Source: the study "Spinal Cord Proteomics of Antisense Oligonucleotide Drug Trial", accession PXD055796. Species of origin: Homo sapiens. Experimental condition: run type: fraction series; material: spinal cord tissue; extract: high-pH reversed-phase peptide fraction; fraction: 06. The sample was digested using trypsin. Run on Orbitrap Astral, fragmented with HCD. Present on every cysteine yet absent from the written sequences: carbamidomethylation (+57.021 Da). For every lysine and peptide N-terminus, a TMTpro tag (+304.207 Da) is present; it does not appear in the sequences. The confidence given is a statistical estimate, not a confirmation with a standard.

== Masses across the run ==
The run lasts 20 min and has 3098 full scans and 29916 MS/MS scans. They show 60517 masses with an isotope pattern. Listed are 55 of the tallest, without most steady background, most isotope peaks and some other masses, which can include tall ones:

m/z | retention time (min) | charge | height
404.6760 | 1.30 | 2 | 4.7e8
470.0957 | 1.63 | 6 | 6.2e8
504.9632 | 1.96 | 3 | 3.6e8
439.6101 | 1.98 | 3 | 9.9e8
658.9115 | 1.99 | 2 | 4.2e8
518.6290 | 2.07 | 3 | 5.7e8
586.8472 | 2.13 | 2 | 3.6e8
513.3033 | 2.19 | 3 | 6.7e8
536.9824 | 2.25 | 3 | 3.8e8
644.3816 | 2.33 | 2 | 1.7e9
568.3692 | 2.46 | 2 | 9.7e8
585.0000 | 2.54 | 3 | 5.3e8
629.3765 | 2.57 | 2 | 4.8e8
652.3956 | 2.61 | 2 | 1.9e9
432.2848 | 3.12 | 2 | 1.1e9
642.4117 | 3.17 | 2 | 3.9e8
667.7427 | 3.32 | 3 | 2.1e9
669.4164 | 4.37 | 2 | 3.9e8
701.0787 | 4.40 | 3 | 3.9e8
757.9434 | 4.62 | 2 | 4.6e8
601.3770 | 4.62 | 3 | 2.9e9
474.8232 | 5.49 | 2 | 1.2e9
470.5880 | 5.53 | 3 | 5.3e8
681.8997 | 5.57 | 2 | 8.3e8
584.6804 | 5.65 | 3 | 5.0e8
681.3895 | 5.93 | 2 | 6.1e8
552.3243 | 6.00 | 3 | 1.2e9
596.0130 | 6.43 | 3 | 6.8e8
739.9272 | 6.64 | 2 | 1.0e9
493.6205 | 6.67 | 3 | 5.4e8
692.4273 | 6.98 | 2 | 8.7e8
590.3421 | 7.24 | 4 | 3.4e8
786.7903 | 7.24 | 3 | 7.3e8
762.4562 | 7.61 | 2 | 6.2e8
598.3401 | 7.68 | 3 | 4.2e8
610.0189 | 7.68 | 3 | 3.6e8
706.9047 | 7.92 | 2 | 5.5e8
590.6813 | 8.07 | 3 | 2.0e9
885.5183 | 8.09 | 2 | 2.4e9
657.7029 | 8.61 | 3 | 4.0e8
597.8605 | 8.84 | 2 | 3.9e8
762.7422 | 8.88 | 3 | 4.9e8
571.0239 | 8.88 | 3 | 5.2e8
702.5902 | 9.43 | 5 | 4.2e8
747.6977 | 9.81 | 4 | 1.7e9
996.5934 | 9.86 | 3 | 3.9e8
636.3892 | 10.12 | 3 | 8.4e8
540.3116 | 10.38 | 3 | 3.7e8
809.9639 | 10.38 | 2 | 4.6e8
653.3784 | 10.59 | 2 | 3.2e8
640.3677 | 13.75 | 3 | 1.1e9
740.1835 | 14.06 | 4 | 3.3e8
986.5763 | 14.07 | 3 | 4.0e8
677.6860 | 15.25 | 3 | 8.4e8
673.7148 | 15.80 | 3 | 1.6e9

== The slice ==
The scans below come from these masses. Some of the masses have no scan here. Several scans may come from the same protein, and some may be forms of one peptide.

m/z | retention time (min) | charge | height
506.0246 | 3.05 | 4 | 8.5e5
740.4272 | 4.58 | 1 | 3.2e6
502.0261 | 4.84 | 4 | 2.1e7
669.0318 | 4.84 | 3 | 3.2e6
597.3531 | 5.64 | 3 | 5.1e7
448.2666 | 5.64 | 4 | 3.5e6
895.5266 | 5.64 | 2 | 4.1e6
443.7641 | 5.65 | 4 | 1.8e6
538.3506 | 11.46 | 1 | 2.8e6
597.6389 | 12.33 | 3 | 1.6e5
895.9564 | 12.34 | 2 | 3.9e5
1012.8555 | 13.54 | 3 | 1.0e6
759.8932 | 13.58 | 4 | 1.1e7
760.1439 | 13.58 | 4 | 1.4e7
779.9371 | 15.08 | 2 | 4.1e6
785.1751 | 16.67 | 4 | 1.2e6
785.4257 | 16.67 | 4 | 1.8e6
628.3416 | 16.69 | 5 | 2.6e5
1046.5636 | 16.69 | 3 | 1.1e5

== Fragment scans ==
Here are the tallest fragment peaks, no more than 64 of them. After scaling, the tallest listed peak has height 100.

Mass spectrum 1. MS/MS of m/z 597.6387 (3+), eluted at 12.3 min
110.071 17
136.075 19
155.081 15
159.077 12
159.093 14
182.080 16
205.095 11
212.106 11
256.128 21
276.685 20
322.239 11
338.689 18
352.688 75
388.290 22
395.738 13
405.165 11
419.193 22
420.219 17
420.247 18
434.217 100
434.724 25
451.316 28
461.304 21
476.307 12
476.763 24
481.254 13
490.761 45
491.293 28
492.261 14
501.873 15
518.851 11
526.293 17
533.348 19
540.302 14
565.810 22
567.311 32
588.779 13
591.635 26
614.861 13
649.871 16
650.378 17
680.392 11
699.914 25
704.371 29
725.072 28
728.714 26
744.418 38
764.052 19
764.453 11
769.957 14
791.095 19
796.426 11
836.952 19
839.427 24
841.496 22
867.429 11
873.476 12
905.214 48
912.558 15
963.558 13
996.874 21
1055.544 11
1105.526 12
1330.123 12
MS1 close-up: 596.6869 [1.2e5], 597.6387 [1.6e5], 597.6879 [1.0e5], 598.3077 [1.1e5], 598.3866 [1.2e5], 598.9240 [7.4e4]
Peak annotations: y1 +Y = 182.080, b1 +D = 420.247, b2 +F = 567.311, b3 +H = 704.371, b3++ = 352.688, b4 +Y = 867.429, b4++ = 434.217, b5++ +I = 490.761, b6++ +V = 540.302, y4-H2O = 419.193, b12-H2O++ = 796.426, parent-H2O+++ = 591.635, internal PGT = 256.128, imm. H = 110.071, imm. Y = 136.075
Call: DFHYIVFGAPGTY
Chance of being right: 99%
Other possibilities: none in contention

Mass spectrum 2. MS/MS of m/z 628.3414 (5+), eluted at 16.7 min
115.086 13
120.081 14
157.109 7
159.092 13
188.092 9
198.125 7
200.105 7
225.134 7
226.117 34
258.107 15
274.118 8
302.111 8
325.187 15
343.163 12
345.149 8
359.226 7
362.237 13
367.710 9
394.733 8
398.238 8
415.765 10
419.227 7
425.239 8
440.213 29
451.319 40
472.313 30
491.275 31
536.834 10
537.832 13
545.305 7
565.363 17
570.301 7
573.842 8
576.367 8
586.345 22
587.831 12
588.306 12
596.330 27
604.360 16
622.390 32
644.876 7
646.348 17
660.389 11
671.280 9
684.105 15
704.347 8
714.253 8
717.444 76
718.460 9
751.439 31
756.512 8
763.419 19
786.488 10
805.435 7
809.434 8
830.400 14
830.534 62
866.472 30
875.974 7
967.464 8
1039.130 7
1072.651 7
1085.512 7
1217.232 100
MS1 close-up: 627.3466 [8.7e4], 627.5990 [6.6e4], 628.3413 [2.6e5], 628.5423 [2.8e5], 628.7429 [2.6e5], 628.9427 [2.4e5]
Peak annotations: y1 +K = 451.319, y2 +N = 565.363, y3 +W = 751.439, y4 +D = 866.472, y8++ = 646.348, b1 +G = 362.237, b2 +E = 491.275, b3 +I = 604.360, b4 +L = 717.444, b5 +L = 830.534, b7 +LE = 1072.651, y3-NH3++ = 367.710, b3-H2O = 586.345, a3 = 576.367, internal AEG = 258.107, internal PQV = 325.187, internal PQVD = 440.213, imm. F = 120.081, imm. W = 159.092
Call: GEILLLECFAEGLPTPQVDWNK
Chance of being right: 99%
Other possibilities: none in contention

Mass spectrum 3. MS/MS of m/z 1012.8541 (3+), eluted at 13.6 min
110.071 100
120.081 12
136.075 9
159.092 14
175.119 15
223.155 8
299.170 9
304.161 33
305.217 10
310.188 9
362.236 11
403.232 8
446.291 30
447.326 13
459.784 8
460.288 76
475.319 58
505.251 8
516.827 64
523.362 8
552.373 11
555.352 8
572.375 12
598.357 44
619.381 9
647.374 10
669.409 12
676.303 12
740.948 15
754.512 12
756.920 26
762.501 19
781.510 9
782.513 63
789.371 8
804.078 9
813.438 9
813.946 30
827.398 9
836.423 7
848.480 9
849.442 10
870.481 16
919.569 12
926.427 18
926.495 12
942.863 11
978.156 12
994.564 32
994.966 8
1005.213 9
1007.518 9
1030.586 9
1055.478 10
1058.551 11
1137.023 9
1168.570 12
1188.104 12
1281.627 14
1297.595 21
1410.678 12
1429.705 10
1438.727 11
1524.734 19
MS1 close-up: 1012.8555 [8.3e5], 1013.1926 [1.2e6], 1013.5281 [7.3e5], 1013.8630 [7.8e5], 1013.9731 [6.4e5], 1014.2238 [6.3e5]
Peak annotations: y1 +R = 175.119, y2 +E = 304.161, y5 +EQD = 676.303, y6 +I = 789.371, y7 +H = 926.427, y8 +E = 1055.478, y9 +L = 1168.570, y10 +E = 1297.595, y11 +I = 1410.678, y12 +N = 1524.734, y20++ = 1281.627, b1 +G = 362.236, b2 +L = 475.319, b3 +P = 572.375, b5 +PL = 782.513, b6 +H = 919.569, b6++ = 460.288, b7++ +I = 516.827, b8++ +Y = 598.357, b10++ +WM = 756.920, b11++ +N = 813.946, b12++ +I = 870.481, b13-NH3++ = 926.495, a2 = 447.326, a5 = 754.512, imm. H = 110.071, imm. Y = 136.075, imm. W = 159.092, tag ion = 305.217
Call: GLPPLHIYWMNIELEHIEQDER
Chance of being right: 99%
Other possibilities: none in contention

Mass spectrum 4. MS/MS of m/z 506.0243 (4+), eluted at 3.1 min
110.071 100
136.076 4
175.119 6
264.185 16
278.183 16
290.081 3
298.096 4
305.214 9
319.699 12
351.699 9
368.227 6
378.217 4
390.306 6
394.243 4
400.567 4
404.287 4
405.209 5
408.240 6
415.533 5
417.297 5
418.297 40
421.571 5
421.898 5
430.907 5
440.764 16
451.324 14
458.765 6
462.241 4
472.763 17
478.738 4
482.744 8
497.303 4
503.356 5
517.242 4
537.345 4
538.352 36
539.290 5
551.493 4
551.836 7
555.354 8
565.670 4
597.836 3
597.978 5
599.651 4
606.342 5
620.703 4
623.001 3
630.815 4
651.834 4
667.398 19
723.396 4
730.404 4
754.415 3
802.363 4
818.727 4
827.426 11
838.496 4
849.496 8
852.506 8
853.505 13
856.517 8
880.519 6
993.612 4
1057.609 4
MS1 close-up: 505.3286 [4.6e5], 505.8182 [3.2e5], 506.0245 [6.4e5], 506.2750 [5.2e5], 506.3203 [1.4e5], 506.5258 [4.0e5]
Peak annotations: y1 +K = 451.324, y2 +S = 538.352, y3 +E = 667.398, y4 +C = 827.426, y5++ +H = 482.744, y6++ +L = 539.290, b1 +L = 418.297, b2 +H = 555.354, b2++ = 278.183, b3++ +M[Oxidation] = 351.699, b4++ +L = 408.240, b5++ +E = 472.763, b6 +L = 1057.609, b7++ +H = 597.836, y4-H2O++ = 405.209, y8-NH3++ = 651.834, b2-H2O = 537.345, b5-CH4SO = 880.519, b6-CH4SO = 993.612, a1 = 390.306, internal CE = 290.081, internal HC = 298.096, imm. H = 110.071, tag ion = 305.214
Call: LHM[Oxidation]LELHCESK
Chance of being right: 99%
Other possibilities: none in contention

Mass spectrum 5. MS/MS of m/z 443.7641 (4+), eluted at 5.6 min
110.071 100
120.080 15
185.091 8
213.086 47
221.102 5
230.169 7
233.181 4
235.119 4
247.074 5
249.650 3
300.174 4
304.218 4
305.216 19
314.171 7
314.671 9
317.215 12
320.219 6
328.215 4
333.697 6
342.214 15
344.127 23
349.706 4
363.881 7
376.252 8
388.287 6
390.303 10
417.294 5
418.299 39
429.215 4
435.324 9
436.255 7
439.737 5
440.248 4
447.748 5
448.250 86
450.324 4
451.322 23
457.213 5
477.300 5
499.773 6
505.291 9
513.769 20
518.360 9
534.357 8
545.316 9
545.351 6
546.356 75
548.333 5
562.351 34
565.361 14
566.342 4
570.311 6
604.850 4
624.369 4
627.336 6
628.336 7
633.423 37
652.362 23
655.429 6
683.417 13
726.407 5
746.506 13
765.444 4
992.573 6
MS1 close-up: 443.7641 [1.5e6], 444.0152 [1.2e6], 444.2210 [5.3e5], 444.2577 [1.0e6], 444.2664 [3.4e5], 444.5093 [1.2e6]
Peak annotations: y1 +K = 451.322, y2 +T[Dehydrated] = 534.357, y3 +V = 633.423, y3++ = 317.215, y4 +L = 746.506, y6 +DM = 992.573, y7++ +P = 545.316, b1 +L = 418.299, b2 +Q = 546.356, b3 +H = 683.417, b3++ = 342.214, b5++ +PD = 448.250, b6++ +M = 513.769, b7++ +L = 570.311, b3-NH3++ = 333.697, b5-NH3++ = 439.737, b9-H2O++ = 652.362, a1 = 390.303, a2 = 518.360, internal PD-CO = 185.091, internal PD = 213.086, internal HP = 235.119, internal DM = 247.074, internal PDM = 344.127, internal PDML = 457.213, imm. H = 110.071, tag ion = 305.216
Call: LQHPDMLVT[Dehydrated]K
Chance of being right: 90%
Other possibilities: none in contention

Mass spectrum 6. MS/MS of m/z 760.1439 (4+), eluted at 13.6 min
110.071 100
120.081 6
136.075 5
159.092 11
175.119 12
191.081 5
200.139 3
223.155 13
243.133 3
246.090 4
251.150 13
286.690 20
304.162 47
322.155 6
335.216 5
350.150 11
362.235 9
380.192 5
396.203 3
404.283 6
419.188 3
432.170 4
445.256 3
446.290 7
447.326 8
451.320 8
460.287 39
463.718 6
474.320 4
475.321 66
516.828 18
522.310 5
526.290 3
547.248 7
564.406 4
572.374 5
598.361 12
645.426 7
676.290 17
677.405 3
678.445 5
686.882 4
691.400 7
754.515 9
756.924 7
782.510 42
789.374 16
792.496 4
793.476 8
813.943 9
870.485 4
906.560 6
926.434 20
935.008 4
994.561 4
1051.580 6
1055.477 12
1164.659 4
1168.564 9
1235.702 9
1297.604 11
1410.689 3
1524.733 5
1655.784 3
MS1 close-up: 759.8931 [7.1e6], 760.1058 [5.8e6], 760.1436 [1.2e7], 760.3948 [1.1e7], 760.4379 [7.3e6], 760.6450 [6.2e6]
Peak annotations: y1 +R = 175.119, y2 +E = 304.162, y3 +D = 419.188, y4 +Q = 547.248, y5 +E = 676.290, y6 +I = 789.374, y7 +H = 926.434, y7++ = 463.718, y8 +E = 1055.477, y9 +L = 1168.564, y10 +E = 1297.604, y11 +I = 1410.689, y12 +N = 1524.733, y13 +M = 1655.784, b1 +G = 362.235, b2 +L = 475.321, b3 +P = 572.374, b5 +PL = 782.510, b6++ +H = 460.287, b7++ +I = 516.828, b8++ +Y = 598.361, b9++ +W = 691.400, b10++ +M = 756.924, b11++ +N = 813.943, b12++ +I = 870.485, b13++ +E = 935.008, a2 = 447.326, a5 = 754.515, internal LH-CO = 223.155, internal IE = 243.133, internal MN = 246.090, internal LH = 251.150, internal YW-CO = 322.155, internal YW = 350.150, internal LEH = 380.192, internal WMN = 432.170, internal PPLH = 445.256, imm. H = 110.071, imm. Y = 136.075, imm. W = 159.092
Call: GLPPLHIYWMNIELEHIEQDER with an M+1 precursor
Chance of being right: 99%
Other possibilities: none in contention

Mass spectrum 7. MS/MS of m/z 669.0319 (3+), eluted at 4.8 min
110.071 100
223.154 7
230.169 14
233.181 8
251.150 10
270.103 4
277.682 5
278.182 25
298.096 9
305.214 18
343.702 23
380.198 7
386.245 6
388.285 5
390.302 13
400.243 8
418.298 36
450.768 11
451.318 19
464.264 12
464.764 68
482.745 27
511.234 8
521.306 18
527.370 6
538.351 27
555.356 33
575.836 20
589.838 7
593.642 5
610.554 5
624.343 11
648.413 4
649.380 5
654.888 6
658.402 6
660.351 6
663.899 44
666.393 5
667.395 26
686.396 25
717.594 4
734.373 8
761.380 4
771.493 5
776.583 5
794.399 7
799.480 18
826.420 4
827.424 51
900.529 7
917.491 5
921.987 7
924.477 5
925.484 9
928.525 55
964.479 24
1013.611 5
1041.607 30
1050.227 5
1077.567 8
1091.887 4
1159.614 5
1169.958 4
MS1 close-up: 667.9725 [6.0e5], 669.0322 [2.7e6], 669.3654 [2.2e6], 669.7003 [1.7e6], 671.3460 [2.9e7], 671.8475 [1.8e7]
Relative to scan 4, this peptide measures about 15.99 Da lighter. Shared peaks include that scan's b1, b2, b2++, y1, y2, y3, y4 and y5++. Moved by the same mass, divided by the ion's charge: scan 4's b3++ to 343.702, b4++ to 400.243, b5++ to 464.764, b6 to 1041.607, b7++ to 589.838.
Peak annotations: y1 +K = 451.318, y2 +S = 538.351, y3 +E = 667.395, y4 +C = 827.424, y5 +H = 964.479, y5++ = 482.745, y6 +L = 1077.567, y8++ +LE = 660.351, y10++ +HM = 794.399, b1 +L = 418.298, b2 +H = 555.356, b2++ = 278.182, b3 +M = 686.396, b3++ = 343.702, b4 +L = 799.480, b4++ = 400.243, b5 +E = 928.525, b5++ = 464.764, b6 +L = 1041.607, b6++ = 521.306, b7++ +H = 589.838, b9++ +CE = 734.373, y3-H2O = 649.380, a1 = 390.302, a3 = 658.402, a5 = 900.529, a6 = 1013.611, internal LH-CO = 223.154, internal LH = 251.150, internal HC-CO = 270.103, internal HC = 298.096, internal HMLE = 511.234, imm. H = 110.071, tag ion = 305.214
Call: LHMLELHCESK
Chance of being right: 99%
Other possibilities: none in contention

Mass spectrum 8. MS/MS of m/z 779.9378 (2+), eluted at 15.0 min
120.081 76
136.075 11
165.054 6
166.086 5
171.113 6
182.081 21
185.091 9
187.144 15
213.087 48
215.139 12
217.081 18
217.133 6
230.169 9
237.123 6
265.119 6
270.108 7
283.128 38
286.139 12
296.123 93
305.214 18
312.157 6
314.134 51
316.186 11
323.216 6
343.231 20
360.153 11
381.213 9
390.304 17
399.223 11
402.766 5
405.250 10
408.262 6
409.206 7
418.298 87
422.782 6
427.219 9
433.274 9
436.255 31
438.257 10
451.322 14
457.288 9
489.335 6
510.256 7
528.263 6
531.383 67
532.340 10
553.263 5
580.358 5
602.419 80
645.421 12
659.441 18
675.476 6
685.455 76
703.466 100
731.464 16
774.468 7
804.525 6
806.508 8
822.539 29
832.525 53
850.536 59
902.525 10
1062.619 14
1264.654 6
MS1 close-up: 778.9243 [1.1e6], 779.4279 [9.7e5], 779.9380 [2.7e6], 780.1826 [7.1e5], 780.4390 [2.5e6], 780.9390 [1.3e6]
Peak annotations: y1 +Y = 182.081, y2 +T = 283.128, b1 +L = 418.298, b2 +I = 531.383, b3 +A = 602.419, b4 +T = 703.466, b5 +F = 850.536, b7 +PD = 1062.619, y2-H2O = 265.119, b4-H2O = 685.455, b5-H2O = 832.525, a1 = 390.304, a4 = 675.476, a5 = 822.539, internal PD-CO = 185.091, internal TL-CO = 187.144, internal PD = 213.087, internal TL = 215.139, internal DT = 217.081, internal PDT-H2O = 296.123, internal PDT = 314.134, internal TLT = 316.186, internal FPD = 360.153, internal PDTL = 427.219, internal PDTLT = 528.263, imm. F = 120.081, imm. Y = 136.075, tag ion = 305.214
Call: LIATFPDTLTY
Chance of being right: 99%
Other possibilities: none in contention

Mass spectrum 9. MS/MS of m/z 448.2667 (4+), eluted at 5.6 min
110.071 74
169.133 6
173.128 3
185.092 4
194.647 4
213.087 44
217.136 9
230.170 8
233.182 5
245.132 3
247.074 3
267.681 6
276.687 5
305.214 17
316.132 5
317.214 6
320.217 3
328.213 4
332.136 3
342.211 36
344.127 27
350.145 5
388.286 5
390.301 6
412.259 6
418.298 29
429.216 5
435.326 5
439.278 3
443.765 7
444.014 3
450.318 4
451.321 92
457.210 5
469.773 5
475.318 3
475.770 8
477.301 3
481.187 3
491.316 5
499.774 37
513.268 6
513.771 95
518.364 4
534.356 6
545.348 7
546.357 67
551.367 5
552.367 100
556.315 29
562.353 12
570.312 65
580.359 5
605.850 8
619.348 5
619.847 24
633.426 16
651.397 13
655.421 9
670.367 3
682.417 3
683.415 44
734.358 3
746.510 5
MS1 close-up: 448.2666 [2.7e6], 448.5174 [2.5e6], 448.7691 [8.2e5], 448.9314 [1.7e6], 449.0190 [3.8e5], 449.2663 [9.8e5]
Relative to scan 5, this peptide measures about 18.01 Da heavier. The peaks in common include scan 5's b1, b2, b3, b3++, b6++, b7++ and y1. Shifted by that mass: that scan's y2 to 552.367.
Peak annotations: y1 +K = 451.321, y2 +T = 552.367, y2++ = 276.687, b1 +L = 418.298, b2 +Q = 546.357, b3 +H = 683.415, b3++ = 342.211, b6++ +PDM = 513.771, b7++ +L = 570.312, b8++ +V = 619.847, b9++ +T = 670.367, y2-H2O = 534.356, y2-H2O++ = 267.681, y3-H2O = 633.426, y3-H2O++ = 317.214, y4-H2O = 746.510, y5-H2O++ = 439.278, a1 = 390.301, a2 = 518.364, a3 = 655.421, parent-H2O++++ = 443.765, parent-NH3++++ = 444.014, internal PD-CO = 185.092, internal PD = 213.087, internal ML-CO = 217.136, internal ML = 245.132, internal DM = 247.074, internal PDM = 344.127, internal HPD = 350.145, internal PDML = 457.210, internal HPDM = 481.187, imm. H = 110.071, tag ion = 305.214
Call: LQHPDMLVTK
Chance of being right: 99%
Other possibilities: none in contention

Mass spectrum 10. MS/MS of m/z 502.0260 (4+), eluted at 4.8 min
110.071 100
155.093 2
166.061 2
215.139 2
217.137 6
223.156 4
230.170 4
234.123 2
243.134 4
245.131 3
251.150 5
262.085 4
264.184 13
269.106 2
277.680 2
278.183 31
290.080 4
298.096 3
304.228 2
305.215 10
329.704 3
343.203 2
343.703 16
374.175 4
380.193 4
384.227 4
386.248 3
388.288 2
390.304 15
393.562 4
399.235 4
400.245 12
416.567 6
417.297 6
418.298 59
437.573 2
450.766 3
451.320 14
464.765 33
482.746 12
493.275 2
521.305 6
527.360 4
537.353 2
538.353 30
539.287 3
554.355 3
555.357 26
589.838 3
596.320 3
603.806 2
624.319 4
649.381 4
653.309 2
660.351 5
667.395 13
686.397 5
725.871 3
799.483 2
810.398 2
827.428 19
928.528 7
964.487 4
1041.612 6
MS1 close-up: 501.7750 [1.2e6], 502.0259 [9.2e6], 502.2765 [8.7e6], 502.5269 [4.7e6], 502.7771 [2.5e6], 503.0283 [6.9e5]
Same neutral mass as scan 7, in a different charge state and at about the same time. The peaks in common include scan 7's b7++, y1, y2, y3, y4, y5, y5++ and y8++.
Peak annotations: y1 +K = 451.320, y2 +S = 538.353, y3 +E = 667.395, y4 +C = 827.428, y5 +H = 964.487, y5++ = 482.746, y6++ +L = 539.287, y7++ +E = 603.806, y8++ +L = 660.351, y9++ +M = 725.871, b1 +L = 418.298, b2 +H = 555.357, b2++ = 278.183, b3 +M = 686.397, b3++ = 343.703, b4 +L = 799.483, b4++ = 400.245, b5 +E = 928.528, b5++ = 464.765, b6 +L = 1041.612, b6++ = 521.305, b7++ +H = 589.838, b7+++ = 393.562, y3-H2O = 649.381, y4-NH3 = 810.398, b2-H2O = 537.353, a1 = 390.304, a2 = 527.360, internal LE-CO = 215.139, internal ML-CO = 217.137, internal LH-CO = 223.156, internal LE = 243.134, internal ML = 245.131, internal LH = 251.150, internal CE-CO = 262.085, internal HM = 269.106, internal CE = 290.080, internal HC = 298.096, internal MLE = 374.175, internal ELH = 380.193, internal LELH = 493.275, imm. H = 110.071, tag ion = 305.215
Call: LHMLELHCESK
Chance of being right: 99%
Other possibilities: none in contention

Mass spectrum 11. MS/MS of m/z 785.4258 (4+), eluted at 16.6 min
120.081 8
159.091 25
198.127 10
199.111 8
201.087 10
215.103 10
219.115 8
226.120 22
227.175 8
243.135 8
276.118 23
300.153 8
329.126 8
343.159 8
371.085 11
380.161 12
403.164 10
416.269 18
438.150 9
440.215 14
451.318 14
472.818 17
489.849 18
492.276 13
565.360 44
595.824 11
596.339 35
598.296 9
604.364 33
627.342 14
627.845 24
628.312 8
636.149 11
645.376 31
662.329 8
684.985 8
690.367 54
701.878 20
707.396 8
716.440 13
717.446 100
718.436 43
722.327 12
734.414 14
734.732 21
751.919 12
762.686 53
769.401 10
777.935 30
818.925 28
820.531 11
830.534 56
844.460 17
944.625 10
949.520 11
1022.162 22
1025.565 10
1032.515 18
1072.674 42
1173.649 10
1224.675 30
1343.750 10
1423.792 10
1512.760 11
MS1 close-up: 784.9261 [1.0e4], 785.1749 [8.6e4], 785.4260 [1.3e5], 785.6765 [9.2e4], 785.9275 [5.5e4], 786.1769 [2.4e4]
Peak annotations: y1 +K = 451.318, y2 +N = 565.360, y7++ = 595.824, y12++ = 844.460, b3 +GEI = 604.364, b4 +L = 717.446, b5 +L = 830.534, b7 +LE = 1072.674, y3-NH3 = 734.414, internal EGL = 300.153, internal QVD = 343.159, internal LEC = 403.164, internal PQVD = 440.215, imm. F = 120.081, imm. W = 159.091
Call: GEILLLECFAEGLPTPQVDWNK with an M+1 precursor
Chance of being right: 90%
Other possibilities: none in contention

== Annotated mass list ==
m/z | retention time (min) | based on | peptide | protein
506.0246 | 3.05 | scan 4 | LHM[Oxidation]LELHCESK | CHL1
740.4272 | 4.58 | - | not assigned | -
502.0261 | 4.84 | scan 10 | LHMLELHCESK | CHL1
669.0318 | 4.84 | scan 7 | LHMLELHCESK | CHL1
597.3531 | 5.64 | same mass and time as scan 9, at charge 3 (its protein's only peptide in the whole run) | LQHPDMLVTK | EPB41L1 (rests on one peptide)
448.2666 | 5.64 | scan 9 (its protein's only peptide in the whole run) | LQHPDMLVTK | EPB41L1 (rests on one peptide)
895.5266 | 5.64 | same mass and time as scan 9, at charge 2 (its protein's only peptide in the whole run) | LQHPDMLVTK | EPB41L1 (rests on one peptide)
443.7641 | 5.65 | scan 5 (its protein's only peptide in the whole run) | LQHPDMLVT[Dehydrated]K | EPB41L1 (rests on one peptide)
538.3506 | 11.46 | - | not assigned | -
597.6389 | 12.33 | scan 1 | DFHYIVFGAPGTY | ITGA6
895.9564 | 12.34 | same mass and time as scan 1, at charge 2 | DFHYIVFGAPGTY | ITGA6
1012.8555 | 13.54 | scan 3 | GLPPLHIYWMNIELEHIEQDER | CHL1
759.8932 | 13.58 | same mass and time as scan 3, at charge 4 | GLPPLHIYWMNIELEHIEQDER | CHL1
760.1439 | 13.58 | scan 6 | GLPPLHIYWMNIELEHIEQDER with an M+1 precursor | CHL1
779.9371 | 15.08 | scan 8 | LIATFPDTLTY | ITGA6
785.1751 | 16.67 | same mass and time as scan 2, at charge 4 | GEILLLECFAEGLPTPQVDWNK | CHL1
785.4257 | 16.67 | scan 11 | GEILLLECFAEGLPTPQVDWNK with an M+1 precursor | CHL1
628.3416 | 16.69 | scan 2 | GEILLLECFAEGLPTPQVDWNK | CHL1
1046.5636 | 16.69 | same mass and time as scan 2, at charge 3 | GEILLLECFAEGLPTPQVDWNK | CHL1

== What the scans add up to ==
- Scans 1 and 8: 2 peptides of Integrin alpha-6 (ITGA6, P23229). These scans cover residues 199-211 and 739-749 of its 1130 residues.
- Scans 2, 3, 4, 6, 7, 10 and 11: 3 peptides of Neural cell adhesion molecule L1-like protein (CHL1, O00533). These scans cover residues 158-179, 255-276 and 529-539 of its 1208 residues.